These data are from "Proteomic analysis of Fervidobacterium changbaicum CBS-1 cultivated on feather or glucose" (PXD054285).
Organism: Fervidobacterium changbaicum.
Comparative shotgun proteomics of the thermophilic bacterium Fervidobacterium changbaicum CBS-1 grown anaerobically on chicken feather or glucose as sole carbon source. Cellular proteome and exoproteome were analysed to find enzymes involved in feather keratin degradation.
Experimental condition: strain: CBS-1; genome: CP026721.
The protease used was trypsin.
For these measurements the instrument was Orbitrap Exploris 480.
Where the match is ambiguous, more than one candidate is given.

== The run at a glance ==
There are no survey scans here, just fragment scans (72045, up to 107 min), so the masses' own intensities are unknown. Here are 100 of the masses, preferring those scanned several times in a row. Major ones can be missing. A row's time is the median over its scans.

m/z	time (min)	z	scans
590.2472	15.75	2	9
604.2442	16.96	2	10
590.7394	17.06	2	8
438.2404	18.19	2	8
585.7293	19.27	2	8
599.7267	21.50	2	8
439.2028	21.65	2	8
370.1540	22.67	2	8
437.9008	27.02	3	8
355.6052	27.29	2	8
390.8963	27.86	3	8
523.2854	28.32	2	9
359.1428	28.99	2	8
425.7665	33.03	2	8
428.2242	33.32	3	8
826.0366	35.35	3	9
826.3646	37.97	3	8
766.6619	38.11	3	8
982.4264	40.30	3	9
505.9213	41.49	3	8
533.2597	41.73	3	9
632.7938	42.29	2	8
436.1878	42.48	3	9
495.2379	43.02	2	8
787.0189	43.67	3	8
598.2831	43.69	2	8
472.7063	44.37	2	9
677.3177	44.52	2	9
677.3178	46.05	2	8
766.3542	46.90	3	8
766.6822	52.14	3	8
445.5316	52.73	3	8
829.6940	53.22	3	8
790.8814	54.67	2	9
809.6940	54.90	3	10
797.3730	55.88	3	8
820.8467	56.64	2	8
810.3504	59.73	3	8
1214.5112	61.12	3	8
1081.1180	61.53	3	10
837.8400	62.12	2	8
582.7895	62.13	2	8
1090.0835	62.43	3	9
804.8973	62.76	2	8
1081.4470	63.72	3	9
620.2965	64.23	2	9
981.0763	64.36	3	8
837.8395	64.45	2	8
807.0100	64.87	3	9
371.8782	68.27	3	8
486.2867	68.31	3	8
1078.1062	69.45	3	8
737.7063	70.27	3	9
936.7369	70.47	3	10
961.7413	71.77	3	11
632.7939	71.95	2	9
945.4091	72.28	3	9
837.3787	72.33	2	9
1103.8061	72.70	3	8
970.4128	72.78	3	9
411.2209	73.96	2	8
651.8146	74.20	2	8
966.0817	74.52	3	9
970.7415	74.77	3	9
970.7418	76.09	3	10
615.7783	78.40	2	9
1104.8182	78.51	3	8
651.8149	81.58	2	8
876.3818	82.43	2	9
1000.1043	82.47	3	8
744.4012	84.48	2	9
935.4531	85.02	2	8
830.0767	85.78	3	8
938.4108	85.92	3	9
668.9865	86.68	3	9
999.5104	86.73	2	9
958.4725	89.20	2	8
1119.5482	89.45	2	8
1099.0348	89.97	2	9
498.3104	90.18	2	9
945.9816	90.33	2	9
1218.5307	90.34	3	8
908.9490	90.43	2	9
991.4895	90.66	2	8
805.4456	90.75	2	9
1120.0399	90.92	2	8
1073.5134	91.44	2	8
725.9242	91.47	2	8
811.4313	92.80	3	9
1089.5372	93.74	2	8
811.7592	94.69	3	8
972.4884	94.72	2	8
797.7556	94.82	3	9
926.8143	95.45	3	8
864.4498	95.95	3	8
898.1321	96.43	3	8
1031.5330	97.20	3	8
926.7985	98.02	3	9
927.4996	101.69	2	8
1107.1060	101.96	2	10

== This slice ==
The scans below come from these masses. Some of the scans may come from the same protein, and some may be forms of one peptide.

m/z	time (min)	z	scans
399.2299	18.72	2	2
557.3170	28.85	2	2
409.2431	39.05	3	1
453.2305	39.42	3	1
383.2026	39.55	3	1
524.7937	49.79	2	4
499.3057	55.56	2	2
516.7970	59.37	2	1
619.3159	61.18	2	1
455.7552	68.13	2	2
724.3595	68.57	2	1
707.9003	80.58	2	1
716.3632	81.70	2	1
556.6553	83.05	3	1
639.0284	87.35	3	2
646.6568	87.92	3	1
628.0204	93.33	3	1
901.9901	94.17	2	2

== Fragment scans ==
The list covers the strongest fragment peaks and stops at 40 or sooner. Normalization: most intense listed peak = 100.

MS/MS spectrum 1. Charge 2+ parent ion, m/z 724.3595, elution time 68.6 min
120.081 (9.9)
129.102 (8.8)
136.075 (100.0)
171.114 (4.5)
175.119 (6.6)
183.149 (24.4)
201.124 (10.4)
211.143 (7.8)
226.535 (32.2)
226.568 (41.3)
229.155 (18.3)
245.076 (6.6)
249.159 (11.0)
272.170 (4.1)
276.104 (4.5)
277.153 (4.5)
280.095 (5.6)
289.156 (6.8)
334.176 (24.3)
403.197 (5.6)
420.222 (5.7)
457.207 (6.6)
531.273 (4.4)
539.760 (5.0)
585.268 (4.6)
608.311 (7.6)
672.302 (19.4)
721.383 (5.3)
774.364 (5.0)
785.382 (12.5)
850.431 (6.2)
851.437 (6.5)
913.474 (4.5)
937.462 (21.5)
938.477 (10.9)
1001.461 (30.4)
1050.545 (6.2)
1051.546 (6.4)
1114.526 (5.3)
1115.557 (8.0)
Top hit: LGYLSEISQM(ox)YK
P(correct): 0.99
Source protein: Nucleoside-diphosphate sugar epimerase (CBS1_04180, A0ABX5QRD4)
Annotated peaks:
120.081 (9.9) [?]
129.102 (8.8) [y1-H2O]
136.075 (100.0) [imm(Y)]
171.114 (4.5) [b2]
175.119 (6.6) [?]
183.149 (24.4) [?]
201.124 (10.4) [?]
211.143 (7.8) [?]
226.535 (32.2) [?]
226.568 (41.3) [?]
229.155 (18.3) [?]
245.076 (6.6) [?]
249.159 (11.0) [?]
272.170 (4.1) [?]
276.104 (4.5) [?]
277.153 (4.5) [?]
280.095 (5.6) [?]
289.156 (6.8) [?]
334.176 (24.3) [b3]
403.197 (5.6) [?]
420.222 (5.7) [?]
457.207 (6.6) [y3]
531.273 (4.4) [?]
539.760 (5.0) [?]
585.268 (4.6) [y4]
608.311 (7.6) [?]
672.302 (19.4) [y5]
721.383 (5.3) [y6-CH4SO]
774.364 (5.0) [?]
785.382 (12.5) [y6]
850.431 (6.2) [y7-CH4SO]
851.437 (6.5) [y7-CH4SO iso1]
913.474 (4.5) [?]
937.462 (21.5) [y8-CH4SO]
938.477 (10.9) [?]
1001.461 (30.4) [y8]
1050.545 (6.2) [y9-CH4SO]
1051.546 (6.4) [y9-CH4SO iso1]
1114.526 (5.3) [y9]
1115.557 (8.0) [?]

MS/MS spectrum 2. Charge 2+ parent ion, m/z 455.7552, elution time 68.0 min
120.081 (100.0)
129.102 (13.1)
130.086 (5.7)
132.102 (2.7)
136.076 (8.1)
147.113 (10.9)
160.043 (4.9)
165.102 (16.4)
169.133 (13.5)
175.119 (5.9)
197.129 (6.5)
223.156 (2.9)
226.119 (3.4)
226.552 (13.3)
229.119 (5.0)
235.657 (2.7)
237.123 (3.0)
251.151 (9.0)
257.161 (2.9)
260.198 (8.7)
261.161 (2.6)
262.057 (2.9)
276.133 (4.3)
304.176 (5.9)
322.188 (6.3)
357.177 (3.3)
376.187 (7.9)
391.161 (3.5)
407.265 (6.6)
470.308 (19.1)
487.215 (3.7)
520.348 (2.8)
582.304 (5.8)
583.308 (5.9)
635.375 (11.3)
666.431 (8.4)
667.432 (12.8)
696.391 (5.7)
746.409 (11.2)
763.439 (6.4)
Top hit: FQDIFLK
P(correct): 0.99
Source protein: Nucleoside-diphosphate sugar epimerase (CBS1_04180, A0ABX5QRD4)
Annotated peaks:
120.081 (100.0) [imm(F)]
129.102 (13.1) [y1-H2O]
130.086 (5.7) [y1-NH3]
132.102 (2.7) [?]
136.076 (8.1) [?]
147.113 (10.9) [y1]
160.043 (4.9) [?]
165.102 (16.4) [?]
169.133 (13.5) [?]
175.119 (5.9) [?]
197.129 (6.5) [?]
223.156 (2.9) [?]
226.119 (3.4) [?]
226.552 (13.3) [?]
229.119 (5.0) [int(DI)]
235.657 (2.7) [?]
237.123 (3.0) [?]
251.151 (9.0) [?]
257.161 (2.9) [?]
260.198 (8.7) [y2]
261.161 (2.6) [int(IF)]
262.057 (2.9) [?]
276.133 (4.3) [b2]
304.176 (5.9) [?]
322.188 (6.3) [?]
357.177 (3.3) [int(QDI)]
376.187 (7.9) [int(DIF)]
391.161 (3.5) [b3]
407.265 (6.6) [y3]
470.308 (19.1) [?]
487.215 (3.7) [b4-NH3]
520.348 (2.8) [y4]
582.304 (5.8) [?]
583.308 (5.9) [?]
635.375 (11.3) [y5]
666.431 (8.4) [?]
667.432 (12.8) [?]
696.391 (5.7) [?]
746.409 (11.2) [y6-NH3]
763.439 (6.4) [y6]
Likely also present: HLAPYLPVPVVR (3+, m/z 454.27): y1 = 175.119 | b2 = 251.151 | b3 = 322.188 | y4 = 470.308 | b5 = 582.304 | y6 = 666.431

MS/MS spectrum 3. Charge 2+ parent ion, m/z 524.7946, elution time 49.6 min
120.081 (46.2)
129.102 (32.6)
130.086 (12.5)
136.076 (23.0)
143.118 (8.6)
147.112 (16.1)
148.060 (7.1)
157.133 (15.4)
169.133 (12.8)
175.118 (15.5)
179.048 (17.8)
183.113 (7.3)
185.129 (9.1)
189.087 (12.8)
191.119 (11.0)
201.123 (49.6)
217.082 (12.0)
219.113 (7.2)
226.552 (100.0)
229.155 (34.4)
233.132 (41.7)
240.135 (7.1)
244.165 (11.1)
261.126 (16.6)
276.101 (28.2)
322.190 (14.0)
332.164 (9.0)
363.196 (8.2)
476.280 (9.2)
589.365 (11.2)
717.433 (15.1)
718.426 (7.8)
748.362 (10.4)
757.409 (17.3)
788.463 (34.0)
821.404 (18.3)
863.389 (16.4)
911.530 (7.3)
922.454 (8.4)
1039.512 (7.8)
Top hit: M(ox)LAQLISTR
P(correct): 0.99
Source protein: Nucleoside-diphosphate sugar epimerase (CBS1_04180, A0ABX5QRD4)
Annotated peaks:
120.081 (46.2) [?]
129.102 (32.6) [?]
130.086 (12.5) [?]
136.076 (23.0) [?]
143.118 (8.6) [?]
147.112 (16.1) [?]
148.060 (7.1) [?]
157.133 (15.4) [?]
169.133 (12.8) [?]
175.118 (15.5) [y1]
179.048 (17.8) [?]
183.113 (7.3) [?]
185.129 (9.1) [?]
189.087 (12.8) [?]
191.119 (11.0) [?]
201.123 (49.6) [?]
217.082 (12.0) [?]
219.113 (7.2) [?]
226.552 (100.0) [?]
229.155 (34.4) [?]
233.132 (41.7) [a2]
240.135 (7.1) [?]
244.165 (11.1) [?]
261.126 (16.6) [b2]
276.101 (28.2) [?]
322.190 (14.0) [?]
332.164 (9.0) [b3]
363.196 (8.2) [y3]
476.280 (9.2) [y4]
589.365 (11.2) [y5]
717.433 (15.1) [y6]
718.426 (7.8) [?]
748.362 (10.4) [?]
757.409 (17.3) [?]
788.463 (34.0) [y7]
821.404 (18.3) [?]
863.389 (16.4) [?]
911.530 (7.3) [?]
922.454 (8.4) [?]
1039.512 (7.8) [?]

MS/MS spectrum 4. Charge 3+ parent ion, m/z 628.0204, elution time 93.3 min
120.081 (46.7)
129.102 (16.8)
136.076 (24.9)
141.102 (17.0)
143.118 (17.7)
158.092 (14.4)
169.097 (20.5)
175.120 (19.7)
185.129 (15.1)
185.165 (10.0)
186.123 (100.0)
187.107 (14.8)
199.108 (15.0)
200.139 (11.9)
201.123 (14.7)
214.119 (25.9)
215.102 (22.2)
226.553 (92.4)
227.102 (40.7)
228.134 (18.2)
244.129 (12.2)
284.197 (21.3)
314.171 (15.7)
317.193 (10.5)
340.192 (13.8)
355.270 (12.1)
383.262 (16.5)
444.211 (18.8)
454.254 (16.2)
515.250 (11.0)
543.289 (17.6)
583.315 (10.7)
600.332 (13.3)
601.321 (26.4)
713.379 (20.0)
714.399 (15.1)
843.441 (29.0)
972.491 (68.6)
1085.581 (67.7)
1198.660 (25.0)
Top hit: VDVIGLSILSGAHLSIC(cam)K
P(correct): 0.90
Source protein: Methylmalonyl-CoA mutase (CBS1_05585, A0AAE5XBX7)
Annotated peaks:
120.081 (46.7) [?]
129.102 (16.8) [y1-H2O]
136.076 (24.9) [?]
141.102 (17.0) [?]
143.118 (17.7) [?]
158.092 (14.4) [?]
169.097 (20.5) [?]
175.120 (19.7) [?]
185.129 (15.1) [?]
185.165 (10.0) [?]
186.123 (100.0) [?]
187.107 (14.8) [a2]
199.108 (15.0) [?]
200.139 (11.9) [?]
201.123 (14.7) [?]
214.119 (25.9) [?]
215.102 (22.2) [b2]
226.553 (92.4) [?]
227.102 (40.7) [?]
228.134 (18.2) [?]
244.129 (12.2) [?]
284.197 (21.3) [int(IGL)]
314.171 (15.7) [b3]
317.193 (10.5) [?]
340.192 (13.8) [?]
355.270 (12.1) [?]
383.262 (16.5) [int(VIGL)]
444.211 (18.8) [?]
454.254 (16.2) [?]
515.250 (11.0) [?]
543.289 (17.6) [y10++]
583.315 (10.7) [?]
600.332 (13.3) [?]
601.321 (26.4) [?]
713.379 (20.0) [?]
714.399 (15.1) [?]
843.441 (29.0) [?]
972.491 (68.6) [y9]
1085.581 (67.7) [y10]
1198.660 (25.0) [y11]

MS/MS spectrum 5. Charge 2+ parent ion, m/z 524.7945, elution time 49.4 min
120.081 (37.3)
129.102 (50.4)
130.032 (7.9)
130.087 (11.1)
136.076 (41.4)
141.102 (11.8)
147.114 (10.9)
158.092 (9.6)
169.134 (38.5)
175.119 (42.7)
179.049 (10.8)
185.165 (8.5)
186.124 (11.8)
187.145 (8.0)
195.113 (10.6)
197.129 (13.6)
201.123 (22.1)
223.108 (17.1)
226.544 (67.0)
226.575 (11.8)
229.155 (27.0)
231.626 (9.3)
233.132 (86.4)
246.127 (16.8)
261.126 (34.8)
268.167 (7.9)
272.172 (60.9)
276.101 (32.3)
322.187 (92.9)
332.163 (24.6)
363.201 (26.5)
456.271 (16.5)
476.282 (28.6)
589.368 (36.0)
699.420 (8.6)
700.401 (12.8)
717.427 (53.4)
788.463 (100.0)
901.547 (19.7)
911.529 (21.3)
Same precursor as scan 3 and at about the same time. Shared peaks include that scan's b2, b3, y1, y3, y4, y5, y6 and y7.
Top hit: M(ox)LAQLISTR
P(correct): 0.99
Source protein: Nucleoside-diphosphate sugar epimerase (CBS1_04180, A0ABX5QRD4)
Annotated peaks:
120.081 (37.3) [?]
129.102 (50.4) [?]
130.032 (7.9) [?]
130.087 (11.1) [?]
136.076 (41.4) [?]
141.102 (11.8) [?]
147.114 (10.9) [?]
158.092 (9.6) [y1-NH3]
169.134 (38.5) [?]
175.119 (42.7) [y1]
179.049 (10.8) [?]
185.165 (8.5) [?]
186.124 (11.8) [?]
187.145 (8.0) [?]
195.113 (10.6) [?]
197.129 (13.6) [b2-CH4SO]
201.123 (22.1) [int(IS)]
223.108 (17.1) [?]
226.544 (67.0) [?]
226.575 (11.8) [?]
229.155 (27.0) [?]
231.626 (9.3) [?]
233.132 (86.4) [a2]
246.127 (16.8) [?]
261.126 (34.8) [b2]
268.167 (7.9) [b3-CH4SO]
272.172 (60.9) [?]
276.101 (32.3) [?]
322.187 (92.9) [?]
332.163 (24.6) [b3]
363.201 (26.5) [y3]
456.271 (16.5) [?]
476.282 (28.6) [y4]
589.368 (36.0) [y5]
699.420 (8.6) [y6-H2O]
700.401 (12.8) [y6-NH3]
717.427 (53.4) [y6]
788.463 (100.0) [y7]
901.547 (19.7) [y8]
911.529 (21.3) [?]

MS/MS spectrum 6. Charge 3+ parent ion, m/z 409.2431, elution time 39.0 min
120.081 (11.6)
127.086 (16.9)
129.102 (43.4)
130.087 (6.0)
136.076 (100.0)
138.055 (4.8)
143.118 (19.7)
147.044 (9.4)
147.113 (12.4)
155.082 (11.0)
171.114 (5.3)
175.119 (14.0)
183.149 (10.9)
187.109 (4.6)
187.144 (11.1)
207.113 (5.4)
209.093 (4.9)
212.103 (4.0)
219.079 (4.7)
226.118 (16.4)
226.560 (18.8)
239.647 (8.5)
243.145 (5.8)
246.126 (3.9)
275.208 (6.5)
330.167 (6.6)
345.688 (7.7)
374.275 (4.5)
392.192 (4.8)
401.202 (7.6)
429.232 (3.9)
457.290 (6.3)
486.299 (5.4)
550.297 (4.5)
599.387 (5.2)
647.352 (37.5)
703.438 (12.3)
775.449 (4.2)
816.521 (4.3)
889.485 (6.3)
Top hit: GPGTPISEIVKK
P(correct): 0.99
Source protein: Methylmalonyl-CoA mutase (CBS1_05585, A0AAE5XBX7)
Annotated peaks:
120.081 (11.6) [?]
127.086 (16.9) [a2]
129.102 (43.4) [y1-H2O]
130.087 (6.0) [y1-NH3]
136.076 (100.0) [?]
138.055 (4.8) [?]
143.118 (19.7) [?]
147.044 (9.4) [?]
147.113 (12.4) [y1]
155.082 (11.0) [b2]
171.114 (5.3) [?]
175.119 (14.0) [?]
183.149 (10.9) [?]
187.109 (4.6) [?]
187.144 (11.1) [?]
207.113 (5.4) [?]
209.093 (4.9) [?]
212.103 (4.0) [b3]
219.079 (4.7) [?]
226.118 (16.4) [?]
226.560 (18.8) [?]
239.647 (8.5) [?]
243.145 (5.8) [?]
246.126 (3.9) [?]
275.208 (6.5) [y2]
330.167 (6.6) [?]
345.688 (7.7) [?]
374.275 (4.5) [y3]
392.192 (4.8) [b5-H2O]
401.202 (7.6) [?]
429.232 (3.9) [?]
457.290 (6.3) [y8++]
486.299 (5.4) [?]
550.297 (4.5) [?]
599.387 (5.2) [?]
647.352 (37.5) [?]
703.438 (12.3) [y6]
775.449 (4.2) [?]
816.521 (4.3) [y7]
889.485 (6.3) [?]

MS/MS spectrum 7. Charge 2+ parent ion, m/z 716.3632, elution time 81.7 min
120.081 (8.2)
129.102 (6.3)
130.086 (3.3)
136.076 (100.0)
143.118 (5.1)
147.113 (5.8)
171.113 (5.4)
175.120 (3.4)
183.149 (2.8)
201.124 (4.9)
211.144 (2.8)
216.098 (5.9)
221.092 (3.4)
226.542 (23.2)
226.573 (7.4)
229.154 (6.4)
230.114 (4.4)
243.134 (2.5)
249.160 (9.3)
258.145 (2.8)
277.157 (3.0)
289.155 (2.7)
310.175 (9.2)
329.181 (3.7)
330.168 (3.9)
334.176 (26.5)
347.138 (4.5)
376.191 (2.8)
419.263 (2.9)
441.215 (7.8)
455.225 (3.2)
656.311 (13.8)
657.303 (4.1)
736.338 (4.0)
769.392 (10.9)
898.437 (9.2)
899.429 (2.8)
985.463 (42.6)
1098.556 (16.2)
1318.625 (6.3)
Relative to scan 1, the neutral mass is about 15.99 Da lighter. Recurring here: scan 1's b2 and b3. Shifted by that mass: scan 1's y3 to 441.215, y5 to 656.311, y6 to 769.392, y8 to 985.463, y9 to 1098.556.
Top hit: LGYLSEISQMYK
P(correct): 0.99
Source protein: Nucleoside-diphosphate sugar epimerase (CBS1_04180, A0ABX5QRD4)
Annotated peaks:
120.081 (8.2) [?]
129.102 (6.3) [y1-H2O]
130.086 (3.3) [y1-NH3]
136.076 (100.0) [imm(Y)]
143.118 (5.1) [a2]
147.113 (5.8) [y1]
171.113 (5.4) [b2]
175.120 (3.4) [?]
183.149 (2.8) [?]
201.124 (4.9) [int(LS)]
211.144 (2.8) [?]
216.098 (5.9) [int(SQ)]
221.092 (3.4) [int(GY)]
226.542 (23.2) [?]
226.573 (7.4) [?]
229.154 (6.4) [?]
230.114 (4.4) [?]
243.134 (2.5) [int(EI)]
249.160 (9.3) [?]
258.145 (2.8) [?]
277.157 (3.0) [?]
289.155 (2.7) [?]
310.175 (9.2) [y2]
329.181 (3.7) [int(ISQ)]
330.168 (3.9) [int(LSE)]
334.176 (26.5) [b3]
347.138 (4.5) [int(SQM)]
376.191 (2.8) [y6-H2O++]
419.263 (2.9) [?]
441.215 (7.8) [y3]
455.225 (3.2) [?]
656.311 (13.8) [y5]
657.303 (4.1) [?]
736.338 (4.0) [?]
769.392 (10.9) [y6]
898.437 (9.2) [y7]
899.429 (2.8) [?]
985.463 (42.6) [y8]
1098.556 (16.2) [y9]
1318.625 (6.3) [y11]

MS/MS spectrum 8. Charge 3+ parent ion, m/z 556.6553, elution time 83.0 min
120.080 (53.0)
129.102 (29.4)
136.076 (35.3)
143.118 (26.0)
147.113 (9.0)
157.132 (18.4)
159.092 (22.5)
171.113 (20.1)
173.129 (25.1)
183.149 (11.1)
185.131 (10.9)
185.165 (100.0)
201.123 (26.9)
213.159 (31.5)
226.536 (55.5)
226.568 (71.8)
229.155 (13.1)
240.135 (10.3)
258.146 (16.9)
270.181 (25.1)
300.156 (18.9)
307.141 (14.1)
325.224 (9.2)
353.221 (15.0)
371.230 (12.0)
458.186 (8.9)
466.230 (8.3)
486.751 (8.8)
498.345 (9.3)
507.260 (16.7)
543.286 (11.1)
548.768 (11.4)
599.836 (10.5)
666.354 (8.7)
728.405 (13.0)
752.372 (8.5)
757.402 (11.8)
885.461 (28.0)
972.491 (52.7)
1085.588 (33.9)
Relative to scan 4, this peptide measures about 214.10 Da lighter. Recurring here: that scan's y9, y10 and y10++.
Top hit: VIGLSILSGAHLSIC(cam)K
P(correct): 0.99
Source protein: Methylmalonyl-CoA mutase (CBS1_05585, A0AAE5XBX7)
Annotated peaks:
120.080 (53.0) [?]
129.102 (29.4) [y1-H2O]
136.076 (35.3) [?]
143.118 (26.0) [?]
147.113 (9.0) [y1]
157.132 (18.4) [?]
159.092 (22.5) [?]
171.113 (20.1) [?]
173.129 (25.1) [?]
183.149 (11.1) [?]
185.131 (10.9) [?]
185.165 (100.0) [a2]
201.123 (26.9) [?]
213.159 (31.5) [b2]
226.536 (55.5) [?]
226.568 (71.8) [?]
229.155 (13.1) [?]
240.135 (10.3) [int(GLS-H2O)]
258.146 (16.9) [int(GLS)]
270.181 (25.1) [b3]
300.156 (18.9) [?]
307.141 (14.1) [y2]
325.224 (9.2) [?]
353.221 (15.0) [?]
371.230 (12.0) [int(IGLS)]
458.186 (8.9) [?]
466.230 (8.3) [?]
486.751 (8.8) [y9++]
498.345 (9.3) [?]
507.260 (16.7) [y4]
543.286 (11.1) [y10++]
548.768 (11.4) [?]
599.836 (10.5) [y11++]
666.354 (8.7) [?]
728.405 (13.0) [y14++]
752.372 (8.5) [?]
757.402 (11.8) [y6]
885.461 (28.0) [y8]
972.491 (52.7) [y9]
1085.588 (33.9) [y10]

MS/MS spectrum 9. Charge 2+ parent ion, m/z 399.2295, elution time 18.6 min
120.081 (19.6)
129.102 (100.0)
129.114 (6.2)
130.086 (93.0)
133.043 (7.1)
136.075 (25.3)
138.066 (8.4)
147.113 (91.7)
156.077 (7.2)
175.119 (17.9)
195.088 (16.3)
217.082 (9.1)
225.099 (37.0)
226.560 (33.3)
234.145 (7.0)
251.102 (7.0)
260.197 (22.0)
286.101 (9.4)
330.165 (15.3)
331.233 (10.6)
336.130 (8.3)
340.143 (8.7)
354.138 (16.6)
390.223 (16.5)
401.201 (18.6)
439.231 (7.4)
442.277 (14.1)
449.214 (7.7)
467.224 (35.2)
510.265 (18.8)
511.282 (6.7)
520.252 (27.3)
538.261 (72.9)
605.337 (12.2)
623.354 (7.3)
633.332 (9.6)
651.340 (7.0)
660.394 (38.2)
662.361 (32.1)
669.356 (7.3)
Top hit: HSELALK
P(correct): 0.60
Alternative assignments: HSEIALK (prob. 0.35)
Source protein: Nucleoside-diphosphate sugar epimerase (CBS1_04180, A0ABX5QRD4)
Annotated peaks for the leading candidate:
120.081 (19.6) [?]
129.102 (100.0) [y1-H2O]
129.114 (6.2) [?]
130.086 (93.0) [y1-NH3]
133.043 (7.1) [?]
136.075 (25.3) [?]
138.066 (8.4) [?]
147.113 (91.7) [y1]
156.077 (7.2) [?]
175.119 (17.9) [?]
195.088 (16.3) [?]
217.082 (9.1) [int(SE)]
225.099 (37.0) [b2]
226.560 (33.3) [?]
234.145 (7.0) [?]
251.102 (7.0) [?]
260.197 (22.0) [y2]
286.101 (9.4) [?]
330.165 (15.3) [int(SEL)]
331.233 (10.6) [y3]
336.130 (8.3) [b3-H2O]
340.143 (8.7) [?]
354.138 (16.6) [b3]
390.223 (16.5) [precursor-H2O++]
401.201 (18.6) [int(SELA)]
439.231 (7.4) [a4]
442.277 (14.1) [?]
449.214 (7.7) [b4-H2O]
467.224 (35.2) [b4]
510.265 (18.8) [a5]
511.282 (6.7) [?]
520.252 (27.3) [b5-H2O]
538.261 (72.9) [b5]
605.337 (12.2) [?]
623.354 (7.3) [a6]
633.332 (9.6) [b6-H2O]
651.340 (7.0) [b6]
660.394 (38.2) [y6]
662.361 (32.1) [?]
669.356 (7.3) [?]

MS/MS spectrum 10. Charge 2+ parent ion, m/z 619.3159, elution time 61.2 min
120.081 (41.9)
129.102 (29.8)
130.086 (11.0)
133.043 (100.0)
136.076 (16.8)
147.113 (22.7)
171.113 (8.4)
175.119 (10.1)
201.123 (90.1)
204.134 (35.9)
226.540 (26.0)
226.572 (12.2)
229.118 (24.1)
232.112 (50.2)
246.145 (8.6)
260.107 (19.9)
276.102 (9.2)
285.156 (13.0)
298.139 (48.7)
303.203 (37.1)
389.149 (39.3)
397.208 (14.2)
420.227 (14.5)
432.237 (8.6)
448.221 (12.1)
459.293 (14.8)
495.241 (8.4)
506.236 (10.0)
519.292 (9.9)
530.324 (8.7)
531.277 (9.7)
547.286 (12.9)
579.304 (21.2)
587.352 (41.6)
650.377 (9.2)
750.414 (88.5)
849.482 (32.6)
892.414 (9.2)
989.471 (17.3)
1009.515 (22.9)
Top hit: DLC(cam)VYGAGVVGK
P(correct): 0.99
Source protein: Nucleoside-diphosphate sugar epimerase (CBS1_04180, A0ABX5QRD4)
Annotated peaks:
120.081 (41.9) [?]
129.102 (29.8) [y1-H2O]
130.086 (11.0) [y1-NH3]
133.043 (100.0) [imm(C(cam))]
136.076 (16.8) [imm(Y)]
147.113 (22.7) [y1]
171.113 (8.4) [?]
175.119 (10.1) [?]
201.123 (90.1) [a2]
204.134 (35.9) [y2]
226.540 (26.0) [?]
226.572 (12.2) [?]
229.118 (24.1) [b2]
232.112 (50.2) [int(C(cam)V-CO)]
246.145 (8.6) [?]
260.107 (19.9) [int(C(cam)V)]
276.102 (9.2) [?]
285.156 (13.0) [int(GAGV)]
298.139 (48.7) [?]
303.203 (37.1) [y3]
389.149 (39.3) [b3]
397.208 (14.2) [?]
420.227 (14.5) [?]
432.237 (8.6) [?]
448.221 (12.1) [?]
459.293 (14.8) [y5]
495.241 (8.4) [?]
506.236 (10.0) [?]
519.292 (9.9) [?]
530.324 (8.7) [y6]
531.277 (9.7) [?]
547.286 (12.9) [?]
579.304 (21.2) [?]
587.352 (41.6) [y7]
650.377 (9.2) [?]
750.414 (88.5) [y8]
849.482 (32.6) [y9]
892.414 (9.2) [?]
989.471 (17.3) [?]
1009.515 (22.9) [y10]

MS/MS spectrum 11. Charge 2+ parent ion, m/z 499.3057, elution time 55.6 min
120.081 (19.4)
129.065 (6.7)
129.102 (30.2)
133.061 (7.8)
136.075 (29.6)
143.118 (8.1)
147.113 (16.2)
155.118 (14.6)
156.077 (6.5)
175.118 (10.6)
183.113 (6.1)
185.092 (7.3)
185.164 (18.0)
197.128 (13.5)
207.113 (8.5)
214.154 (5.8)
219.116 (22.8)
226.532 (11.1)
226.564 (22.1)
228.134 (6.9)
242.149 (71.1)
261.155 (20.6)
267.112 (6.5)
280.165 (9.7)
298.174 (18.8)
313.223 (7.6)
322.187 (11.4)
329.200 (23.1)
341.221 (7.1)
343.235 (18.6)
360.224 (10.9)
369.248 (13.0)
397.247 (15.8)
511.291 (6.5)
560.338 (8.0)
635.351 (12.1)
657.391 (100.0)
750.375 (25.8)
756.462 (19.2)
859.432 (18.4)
Top hit: AGIVPSLVNK
P(correct): 0.99
Source protein: Nucleoside-diphosphate sugar epimerase (CBS1_04180, A0ABX5QRD4)
Annotated peaks:
120.081 (19.4) [?]
129.065 (6.7) [b2]
129.102 (30.2) [y1-H2O]
133.061 (7.8) [?]
136.075 (29.6) [?]
143.118 (8.1) [?]
147.113 (16.2) [y1]
155.118 (14.6) [?]
156.077 (6.5) [?]
175.118 (10.6) [?]
183.113 (6.1) [?]
185.092 (7.3) [int(PS)]
185.164 (18.0) [?]
197.128 (13.5) [int(VP)]
207.113 (8.5) [?]
214.154 (5.8) [a3]
219.116 (22.8) [?]
226.532 (11.1) [?]
226.564 (22.1) [?]
228.134 (6.9) [?]
242.149 (71.1) [b3]
261.155 (20.6) [y2]
267.112 (6.5) [?]
280.165 (9.7) [int(PSL-H2O)]
298.174 (18.8) [int(PSL)]
313.223 (7.6) [a4]
322.187 (11.4) [?]
329.200 (23.1) [y6++]
341.221 (7.1) [b4]
343.235 (18.6) [?]
360.224 (10.9) [y3]
369.248 (13.0) [?]
397.247 (15.8) [int(IVPS)]
511.291 (6.5) [?]
560.338 (8.0) [y5]
635.351 (12.1) [?]
657.391 (100.0) [y6]
750.375 (25.8) [?]
756.462 (19.2) [y7]
859.432 (18.4) [?]

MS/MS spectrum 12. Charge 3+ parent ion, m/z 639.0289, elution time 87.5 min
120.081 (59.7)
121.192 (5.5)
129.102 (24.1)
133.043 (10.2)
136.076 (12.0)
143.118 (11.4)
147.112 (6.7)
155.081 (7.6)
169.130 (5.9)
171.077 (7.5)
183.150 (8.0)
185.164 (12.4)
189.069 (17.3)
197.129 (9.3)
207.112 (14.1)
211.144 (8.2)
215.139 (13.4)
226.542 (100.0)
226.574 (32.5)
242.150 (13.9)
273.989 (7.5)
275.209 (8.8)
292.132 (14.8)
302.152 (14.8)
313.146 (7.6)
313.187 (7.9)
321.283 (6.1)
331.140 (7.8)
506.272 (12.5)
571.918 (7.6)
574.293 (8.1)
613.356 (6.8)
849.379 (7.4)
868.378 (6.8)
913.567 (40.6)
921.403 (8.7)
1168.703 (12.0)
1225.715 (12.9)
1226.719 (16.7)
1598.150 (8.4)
Top hit: MGIAAVFGPGTPISEIVKK
P(correct): 0.90
Source protein: Methylmalonyl-CoA mutase (CBS1_05585, A0AAE5XBX7)
Annotated peaks:
120.081 (59.7) [imm(F)]
121.192 (5.5) [?]
129.102 (24.1) [y1-H2O]
133.043 (10.2) [?]
136.076 (12.0) [?]
143.118 (11.4) [?]
147.112 (6.7) [y1]
155.081 (7.6) [?]
169.130 (5.9) [?]
171.077 (7.5) [?]
183.150 (8.0) [?]
185.164 (12.4) [?]
189.069 (17.3) [b2]
197.129 (9.3) [?]
207.112 (14.1) [?]
211.144 (8.2) [?]
215.139 (13.4) [?]
226.542 (100.0) [?]
226.574 (32.5) [?]
242.150 (13.9) [int(GIA)]
273.989 (7.5) [?]
275.209 (8.8) [y2]
292.132 (14.8) [?]
302.152 (14.8) [b3]
313.146 (7.6) [?]
313.187 (7.9) [int(GIAA)]
321.283 (6.1) [?]
331.140 (7.8) [?]
506.272 (12.5) [?]
571.918 (7.6) [?]
574.293 (8.1) [?]
613.356 (6.8) [y12++]
849.379 (7.4) [?]
868.378 (6.8) [?]
913.567 (40.6) [y8]
921.403 (8.7) [?]
1168.703 (12.0) [y11]
1225.715 (12.9) [y12]
1226.719 (16.7) [y12 iso1]
1598.150 (8.4) [?]

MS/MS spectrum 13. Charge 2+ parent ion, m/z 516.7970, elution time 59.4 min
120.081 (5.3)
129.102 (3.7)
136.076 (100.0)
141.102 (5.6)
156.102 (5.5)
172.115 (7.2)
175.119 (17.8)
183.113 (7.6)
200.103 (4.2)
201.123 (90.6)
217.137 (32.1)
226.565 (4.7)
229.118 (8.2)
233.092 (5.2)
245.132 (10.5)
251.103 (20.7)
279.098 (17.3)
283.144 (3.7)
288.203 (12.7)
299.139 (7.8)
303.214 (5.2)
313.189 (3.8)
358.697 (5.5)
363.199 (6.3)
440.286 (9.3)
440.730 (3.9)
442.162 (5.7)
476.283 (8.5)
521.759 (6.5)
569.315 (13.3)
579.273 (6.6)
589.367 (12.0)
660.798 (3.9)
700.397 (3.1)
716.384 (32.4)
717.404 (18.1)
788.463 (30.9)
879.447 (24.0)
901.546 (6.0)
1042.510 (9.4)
Compared with scan 5, this peptide measures about 15.99 Da lighter. The peaks in common include that scan's y1, y3, y4, y5, y7 and y8. Moved by the same mass: that scan's b2 to 245.132.
Top hit: MLAQLISTR
P(correct): 0.99
Source protein: Nucleoside-diphosphate sugar epimerase (CBS1_04180, A0ABX5QRD4)
Annotated peaks:
120.081 (5.3) [?]
129.102 (3.7) [?]
136.076 (100.0) [?]
141.102 (5.6) [?]
156.102 (5.5) [?]
172.115 (7.2) [?]
175.119 (17.8) [y1]
183.113 (7.6) [?]
200.103 (4.2) [?]
201.123 (90.6) [?]
217.137 (32.1) [a2]
226.565 (4.7) [?]
229.118 (8.2) [?]
233.092 (5.2) [?]
245.132 (10.5) [b2]
251.103 (20.7) [?]
279.098 (17.3) [?]
283.144 (3.7) [?]
288.203 (12.7) [?]
299.139 (7.8) [?]
303.214 (5.2) [?]
313.189 (3.8) [int(LAQ)]
358.697 (5.5) [?]
363.199 (6.3) [y3]
440.286 (9.3) [?]
440.730 (3.9) [?]
442.162 (5.7) [?]
476.283 (8.5) [y4]
521.759 (6.5) [?]
569.315 (13.3) [?]
579.273 (6.6) [?]
589.367 (12.0) [y5]
660.798 (3.9) [?]
700.397 (3.1) [y6-NH3]
716.384 (32.4) [?]
717.404 (18.1) [?]
788.463 (30.9) [y7]
879.447 (24.0) [?]
901.546 (6.0) [y8]
1042.510 (9.4) [?]

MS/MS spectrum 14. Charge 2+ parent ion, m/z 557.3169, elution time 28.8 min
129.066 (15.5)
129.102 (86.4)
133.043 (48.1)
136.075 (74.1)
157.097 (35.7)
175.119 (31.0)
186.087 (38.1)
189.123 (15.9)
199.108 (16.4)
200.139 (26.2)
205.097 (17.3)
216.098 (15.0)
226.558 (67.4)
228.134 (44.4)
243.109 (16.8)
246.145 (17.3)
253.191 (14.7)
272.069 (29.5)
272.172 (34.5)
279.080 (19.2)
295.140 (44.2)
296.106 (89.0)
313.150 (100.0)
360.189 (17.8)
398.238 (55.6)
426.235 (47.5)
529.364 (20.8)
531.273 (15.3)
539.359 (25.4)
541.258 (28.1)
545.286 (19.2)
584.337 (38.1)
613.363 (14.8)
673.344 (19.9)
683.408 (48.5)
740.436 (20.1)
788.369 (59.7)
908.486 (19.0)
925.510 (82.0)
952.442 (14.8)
Top hit: KVQEVVGQGVA
P(correct): 0.99
Source protein: Methylmalonyl-CoA mutase (CBS1_05585, A0AAE5XBX7)
Annotated peaks:
129.066 (15.5) [?]
129.102 (86.4) [?]
133.043 (48.1) [?]
136.075 (74.1) [?]
157.097 (35.7) [?]
175.119 (31.0) [?]
186.087 (38.1) [?]
189.123 (15.9) [y2]
199.108 (16.4) [?]
200.139 (26.2) [?]
205.097 (17.3) [?]
216.098 (15.0) [?]
226.558 (67.4) [?]
228.134 (44.4) [y3-H2O]
243.109 (16.8) [?]
246.145 (17.3) [y3]
253.191 (14.7) [?]
272.069 (29.5) [?]
272.172 (34.5) [?]
279.080 (19.2) [?]
295.140 (44.2) [?]
296.106 (89.0) [?]
313.150 (100.0) [?]
360.189 (17.8) [?]
398.238 (55.6) [?]
426.235 (47.5) [b8-NH3++]
529.364 (20.8) [?]
531.273 (15.3) [?]
539.359 (25.4) [?]
541.258 (28.1) [?]
545.286 (19.2) [?]
584.337 (38.1) [b5]
613.363 (14.8) [?]
673.344 (19.9) [?]
683.408 (48.5) [b6]
740.436 (20.1) [b7]
788.369 (59.7) [?]
908.486 (19.0) [b9-NH3]
925.510 (82.0) [b9]
952.442 (14.8) [?]

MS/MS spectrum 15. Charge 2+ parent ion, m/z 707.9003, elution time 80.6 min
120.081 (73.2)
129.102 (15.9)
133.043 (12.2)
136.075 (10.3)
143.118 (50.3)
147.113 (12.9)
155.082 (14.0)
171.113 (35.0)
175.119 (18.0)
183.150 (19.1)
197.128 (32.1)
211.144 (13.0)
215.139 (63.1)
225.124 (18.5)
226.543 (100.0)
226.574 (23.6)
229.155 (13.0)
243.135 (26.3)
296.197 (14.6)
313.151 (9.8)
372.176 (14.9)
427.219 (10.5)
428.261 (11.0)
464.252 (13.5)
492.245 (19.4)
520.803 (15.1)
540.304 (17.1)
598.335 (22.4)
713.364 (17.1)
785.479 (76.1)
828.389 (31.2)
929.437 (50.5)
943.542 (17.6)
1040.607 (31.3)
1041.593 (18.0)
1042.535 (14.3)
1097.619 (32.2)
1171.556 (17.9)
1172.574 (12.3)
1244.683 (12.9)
Top hit: AVFGPGTPISEIVK
P(correct): 0.90
Source protein: Methylmalonyl-CoA mutase (CBS1_05585, A0AAE5XBX7)
Annotated peaks:
120.081 (73.2) [imm(F)]
129.102 (15.9) [y1-H2O]
133.043 (12.2) [?]
136.075 (10.3) [?]
143.118 (50.3) [a2]
147.113 (12.9) [y1]
155.082 (14.0) [?]
171.113 (35.0) [b2]
175.119 (18.0) [?]
183.150 (19.1) [?]
197.128 (32.1) [?]
211.144 (13.0) [?]
215.139 (63.1) [?]
225.124 (18.5) [?]
226.543 (100.0) [?]
226.574 (23.6) [?]
229.155 (13.0) [y2-NH3]
243.135 (26.3) [?]
296.197 (14.6) [?]
313.151 (9.8) [int(GPGT)]
372.176 (14.9) [?]
427.219 (10.5) [int(PISE)]
428.261 (11.0) [?]
464.252 (13.5) [?]
492.245 (19.4) [?]
520.803 (15.1) [y10++]
540.304 (17.1) [y11-H2O++]
598.335 (22.4) [?]
713.364 (17.1) [?]
785.479 (76.1) [y7]
828.389 (31.2) [?]
929.437 (50.5) [?]
943.542 (17.6) [y9]
1040.607 (31.3) [y10]
1041.593 (18.0) [?]
1042.535 (14.3) [?]
1097.619 (32.2) [y11]
1171.556 (17.9) [?]
1172.574 (12.3) [?]
1244.683 (12.9) [y12]

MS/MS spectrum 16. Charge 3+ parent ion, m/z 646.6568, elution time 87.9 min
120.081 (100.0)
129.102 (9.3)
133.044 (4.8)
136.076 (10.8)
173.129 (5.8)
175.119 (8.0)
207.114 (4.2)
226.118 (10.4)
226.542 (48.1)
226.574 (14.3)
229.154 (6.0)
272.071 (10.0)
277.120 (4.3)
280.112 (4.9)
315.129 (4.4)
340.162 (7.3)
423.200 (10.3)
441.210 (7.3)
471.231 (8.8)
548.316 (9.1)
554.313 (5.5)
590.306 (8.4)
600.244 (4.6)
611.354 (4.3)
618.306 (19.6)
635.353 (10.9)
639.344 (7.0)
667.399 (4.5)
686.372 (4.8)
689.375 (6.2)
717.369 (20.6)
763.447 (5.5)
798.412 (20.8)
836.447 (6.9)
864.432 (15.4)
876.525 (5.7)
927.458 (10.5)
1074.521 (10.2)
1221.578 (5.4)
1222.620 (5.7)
Top hit: RAENFVFFEYSPLYR
P(correct): 0.99
Source protein: Nucleoside-diphosphate sugar epimerase (CBS1_04180, A0ABX5QRD4)
Annotated peaks:
120.081 (100.0) [imm(F)]
129.102 (9.3) [?]
133.044 (4.8) [?]
136.076 (10.8) [imm(Y)]
173.129 (5.8) [?]
175.119 (8.0) [y1]
207.114 (4.2) [?]
226.118 (10.4) [?]
226.542 (48.1) [?]
226.574 (14.3) [?]
229.154 (6.0) [?]
272.071 (10.0) [?]
277.120 (4.3) [int(FE)]
280.112 (4.9) [?]
315.129 (4.4) [int(AEN)]
340.162 (7.3) [b3-NH3]
423.200 (10.3) [?]
441.210 (7.3) [?]
471.231 (8.8) [b4]
548.316 (9.1) [y4]
554.313 (5.5) [?]
590.306 (8.4) [a5]
600.244 (4.6) [?]
611.354 (4.3) [?]
618.306 (19.6) [b5]
635.353 (10.9) [y5]
639.344 (7.0) [?]
667.399 (4.5) [?]
686.372 (4.8) [?]
689.375 (6.2) [a6]
717.369 (20.6) [b6]
763.447 (5.5) [?]
798.412 (20.8) [y6]
836.447 (6.9) [a7]
864.432 (15.4) [b7]
876.525 (5.7) [?]
927.458 (10.5) [y7]
1074.521 (10.2) [y8]
1221.578 (5.4) [y9]
1222.620 (5.7) [?]

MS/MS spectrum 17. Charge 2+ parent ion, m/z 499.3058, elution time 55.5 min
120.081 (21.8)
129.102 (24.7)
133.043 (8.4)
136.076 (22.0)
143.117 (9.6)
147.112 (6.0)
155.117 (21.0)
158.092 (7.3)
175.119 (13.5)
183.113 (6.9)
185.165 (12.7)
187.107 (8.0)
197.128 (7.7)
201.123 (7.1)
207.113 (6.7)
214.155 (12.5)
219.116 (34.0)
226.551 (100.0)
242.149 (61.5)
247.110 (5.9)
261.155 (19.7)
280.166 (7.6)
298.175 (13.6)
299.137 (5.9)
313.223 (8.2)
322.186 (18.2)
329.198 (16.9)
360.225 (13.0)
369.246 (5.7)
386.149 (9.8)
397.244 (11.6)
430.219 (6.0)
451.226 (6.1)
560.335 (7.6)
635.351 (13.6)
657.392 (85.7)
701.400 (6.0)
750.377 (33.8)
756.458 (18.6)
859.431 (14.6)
Same precursor as scan 11 and at about the same time. The peaks in common include scan 11's b3, y1, y2, y3, y5, y6, y6++ and y7.
Top hit: AGIVPSLVNK
P(correct): 0.99
Source protein: Nucleoside-diphosphate sugar epimerase (CBS1_04180, A0ABX5QRD4)
Annotated peaks:
120.081 (21.8) [?]
129.102 (24.7) [y1-H2O]
133.043 (8.4) [?]
136.076 (22.0) [?]
143.117 (9.6) [?]
147.112 (6.0) [y1]
155.117 (21.0) [?]
158.092 (7.3) [?]
175.119 (13.5) [?]
183.113 (6.9) [?]
185.165 (12.7) [?]
187.107 (8.0) [?]
197.128 (7.7) [?]
201.123 (7.1) [?]
207.113 (6.7) [?]
214.155 (12.5) [a3]
219.116 (34.0) [?]
226.551 (100.0) [?]
242.149 (61.5) [b3]
247.110 (5.9) [?]
261.155 (19.7) [y2]
280.166 (7.6) [int(PSL-H2O)]
298.175 (13.6) [int(PSL)]
299.137 (5.9) [?]
313.223 (8.2) [?]
322.186 (18.2) [?]
329.198 (16.9) [y6++]
360.225 (13.0) [y3]
369.246 (5.7) [?]
386.149 (9.8) [?]
397.244 (11.6) [int(IVPS)]
430.219 (6.0) [?]
451.226 (6.1) [?]
560.335 (7.6) [y5]
635.351 (13.6) [?]
657.392 (85.7) [y6]
701.400 (6.0) [?]
750.377 (33.8) [?]
756.458 (18.6) [y7]
859.431 (14.6) [?]

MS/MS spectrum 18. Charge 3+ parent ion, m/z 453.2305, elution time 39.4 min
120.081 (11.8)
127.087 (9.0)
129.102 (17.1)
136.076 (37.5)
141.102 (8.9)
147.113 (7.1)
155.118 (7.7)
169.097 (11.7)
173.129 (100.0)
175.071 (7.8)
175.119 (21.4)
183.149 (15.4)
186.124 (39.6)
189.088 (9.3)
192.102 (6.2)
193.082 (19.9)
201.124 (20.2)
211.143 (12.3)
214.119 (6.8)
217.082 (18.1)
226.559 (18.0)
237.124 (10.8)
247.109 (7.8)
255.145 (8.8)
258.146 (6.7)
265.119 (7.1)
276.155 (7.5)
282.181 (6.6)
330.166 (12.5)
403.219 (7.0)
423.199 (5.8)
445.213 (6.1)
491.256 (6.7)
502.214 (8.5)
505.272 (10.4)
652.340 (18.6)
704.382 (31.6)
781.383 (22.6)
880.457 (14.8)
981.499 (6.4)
Top hit: NVYTVEFSKDR
P(correct): 0.99
Source protein: Nucleoside-diphosphate sugar epimerase (CBS1_04180, A0ABX5QRD4)
Annotated peaks:
120.081 (11.8) [imm(F)]
127.087 (9.0) [?]
129.102 (17.1) [?]
136.076 (37.5) [imm(Y)]
141.102 (8.9) [?]
147.113 (7.1) [?]
155.118 (7.7) [?]
169.097 (11.7) [?]
173.129 (100.0) [?]
175.071 (7.8) [?]
175.119 (21.4) [y1]
183.149 (15.4) [?]
186.124 (39.6) [a2]
189.088 (9.3) [?]
192.102 (6.2) [?]
193.082 (19.9) [?]
201.124 (20.2) [?]
211.143 (12.3) [?]
214.119 (6.8) [b2]
217.082 (18.1) [?]
226.559 (18.0) [?]
237.124 (10.8) [?]
247.109 (7.8) [?]
255.145 (8.8) [?]
258.146 (6.7) [?]
265.119 (7.1) [?]
276.155 (7.5) [?]
282.181 (6.6) [?]
330.166 (12.5) [int(TVE)]
403.219 (7.0) [?]
423.199 (5.8) [?]
445.213 (6.1) [?]
491.256 (6.7) [y8++]
502.214 (8.5) [?]
505.272 (10.4) [y4]
652.340 (18.6) [y5]
704.382 (31.6) [?]
781.383 (22.6) [y6]
880.457 (14.8) [y7]
981.499 (6.4) [y8]

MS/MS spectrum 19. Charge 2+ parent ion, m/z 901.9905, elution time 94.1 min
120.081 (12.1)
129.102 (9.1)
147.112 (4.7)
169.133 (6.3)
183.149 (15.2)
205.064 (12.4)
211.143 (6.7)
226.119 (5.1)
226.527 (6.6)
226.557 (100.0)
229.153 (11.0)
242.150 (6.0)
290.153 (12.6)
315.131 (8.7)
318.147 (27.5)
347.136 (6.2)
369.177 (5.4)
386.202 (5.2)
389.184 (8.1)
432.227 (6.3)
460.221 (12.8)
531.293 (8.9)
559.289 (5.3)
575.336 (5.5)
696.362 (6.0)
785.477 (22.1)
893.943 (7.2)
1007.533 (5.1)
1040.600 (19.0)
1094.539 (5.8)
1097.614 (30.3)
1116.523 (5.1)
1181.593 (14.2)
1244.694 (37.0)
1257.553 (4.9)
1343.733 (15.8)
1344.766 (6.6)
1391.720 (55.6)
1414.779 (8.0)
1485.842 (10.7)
Relative to scan 15, the neutral mass is about 388.18 Da heavier. The peaks in common include that scan's y1, y7, y10, y11 and y12. Moved by the same mass: scan 15's b2 to 559.289 (b6 here).
Top hit: M(ox)GIAAVFGPGTPISEIVK
P(correct): 0.99
Source protein: Methylmalonyl-CoA mutase (CBS1_05585, A0AAE5XBX7)
Annotated peaks:
120.081 (12.1) [imm(F)]
129.102 (9.1) [y1-H2O]
147.112 (4.7) [y1]
169.133 (6.3) [?]
183.149 (15.2) [int(PI-CO)]
205.064 (12.4) [b2]
211.143 (6.7) [int(PI)]
226.119 (5.1) [?]
226.527 (6.6) [?]
226.557 (100.0) [?]
229.153 (11.0) [y2-NH3]
242.150 (6.0) [int(GIA)]
290.153 (12.6) [a3]
315.131 (8.7) [?]
318.147 (27.5) [b3]
347.136 (6.2) [?]
369.177 (5.4) [?]
386.202 (5.2) [?]
389.184 (8.1) [b4]
432.227 (6.3) [a5]
460.221 (12.8) [b5]
531.293 (8.9) [a6]
559.289 (5.3) [b6]
575.336 (5.5) [y5]
696.362 (6.0) [?]
785.477 (22.1) [y7]
893.943 (7.2) [?]
1007.533 (5.1) [?]
1040.600 (19.0) [y10]
1094.539 (5.8) [?]
1097.614 (30.3) [y11]
1116.523 (5.1) [?]
1181.593 (14.2) [?]
1244.694 (37.0) [y12]
1257.553 (4.9) [?]
1343.733 (15.8) [y13]
1344.766 (6.6) [?]
1391.720 (55.6) [?]
1414.779 (8.0) [y14]
1485.842 (10.7) [y15]

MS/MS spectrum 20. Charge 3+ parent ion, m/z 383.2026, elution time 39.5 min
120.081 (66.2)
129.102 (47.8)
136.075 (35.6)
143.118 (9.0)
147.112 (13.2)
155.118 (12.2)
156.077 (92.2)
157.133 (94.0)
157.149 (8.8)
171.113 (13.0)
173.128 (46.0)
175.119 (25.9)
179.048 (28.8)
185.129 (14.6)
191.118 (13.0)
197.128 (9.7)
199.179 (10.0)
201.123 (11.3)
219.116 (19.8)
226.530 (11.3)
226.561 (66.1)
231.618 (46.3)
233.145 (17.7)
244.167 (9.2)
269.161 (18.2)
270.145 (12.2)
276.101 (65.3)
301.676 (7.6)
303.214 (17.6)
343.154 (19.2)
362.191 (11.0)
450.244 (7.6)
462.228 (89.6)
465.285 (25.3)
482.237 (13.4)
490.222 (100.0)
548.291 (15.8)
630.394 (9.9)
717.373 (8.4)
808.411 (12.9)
Top hit: no confident match

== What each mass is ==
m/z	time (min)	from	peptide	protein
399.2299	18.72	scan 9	HSELALK (I or L uncertain)	Nucleoside-diphosphate sugar epimerase (A0ABX5QRD4)
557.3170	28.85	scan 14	KVQEVVGQGVA	Methylmalonyl-CoA mutase (A0AAE5XBX7)
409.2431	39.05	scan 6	GPGTPISEIVKK	Methylmalonyl-CoA mutase (A0AAE5XBX7)
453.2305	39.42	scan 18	NVYTVEFSKDR	Nucleoside-diphosphate sugar epimerase (A0ABX5QRD4)
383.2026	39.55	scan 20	unassigned	-
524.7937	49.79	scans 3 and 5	M(ox)LAQLISTR	Nucleoside-diphosphate sugar epimerase (A0ABX5QRD4)
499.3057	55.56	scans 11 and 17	AGIVPSLVNK	Nucleoside-diphosphate sugar epimerase (A0ABX5QRD4)
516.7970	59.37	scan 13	MLAQLISTR	Nucleoside-diphosphate sugar epimerase (A0ABX5QRD4)
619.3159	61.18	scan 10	DLC(cam)VYGAGVVGK	Nucleoside-diphosphate sugar epimerase (A0ABX5QRD4)
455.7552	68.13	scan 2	FQDIFLK	Nucleoside-diphosphate sugar epimerase (A0ABX5QRD4)
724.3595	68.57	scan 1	LGYLSEISQM(ox)YK	Nucleoside-diphosphate sugar epimerase (A0ABX5QRD4)
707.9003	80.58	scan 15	AVFGPGTPISEIVK	Methylmalonyl-CoA mutase (A0AAE5XBX7)
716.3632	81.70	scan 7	LGYLSEISQMYK	Nucleoside-diphosphate sugar epimerase (A0ABX5QRD4)
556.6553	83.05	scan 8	VIGLSILSGAHLSIC(cam)K	Methylmalonyl-CoA mutase (A0AAE5XBX7)
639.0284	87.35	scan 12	MGIAAVFGPGTPISEIVKK	Methylmalonyl-CoA mutase (A0AAE5XBX7)
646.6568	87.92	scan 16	RAENFVFFEYSPLYR	Nucleoside-diphosphate sugar epimerase (A0ABX5QRD4)
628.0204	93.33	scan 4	VDVIGLSILSGAHLSIC(cam)K	Methylmalonyl-CoA mutase (A0AAE5XBX7)
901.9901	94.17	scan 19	M(ox)GIAAVFGPGTPISEIVK	Methylmalonyl-CoA mutase (A0AAE5XBX7)

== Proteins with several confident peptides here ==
- Scans 1, 2, 3, 5, 7, 9, 10, 11, 13, 16, 17 and 18: 8 peptides of Nucleoside-diphosphate sugar epimerase (CBS1_04180, A0ABX5QRD4). These scans cover residues 6-20, 35-51, 84-95, 101-107, 113-133 and 192-202 of its 209 residues.
- Scans 4, 6, 8, 12, 14, 15 and 19: 7 peptides of Methylmalonyl-CoA mutase (CBS1_05585, A0AAE5XBX7). These scans cover residues 56-73 and 105-133 of its 133 residues.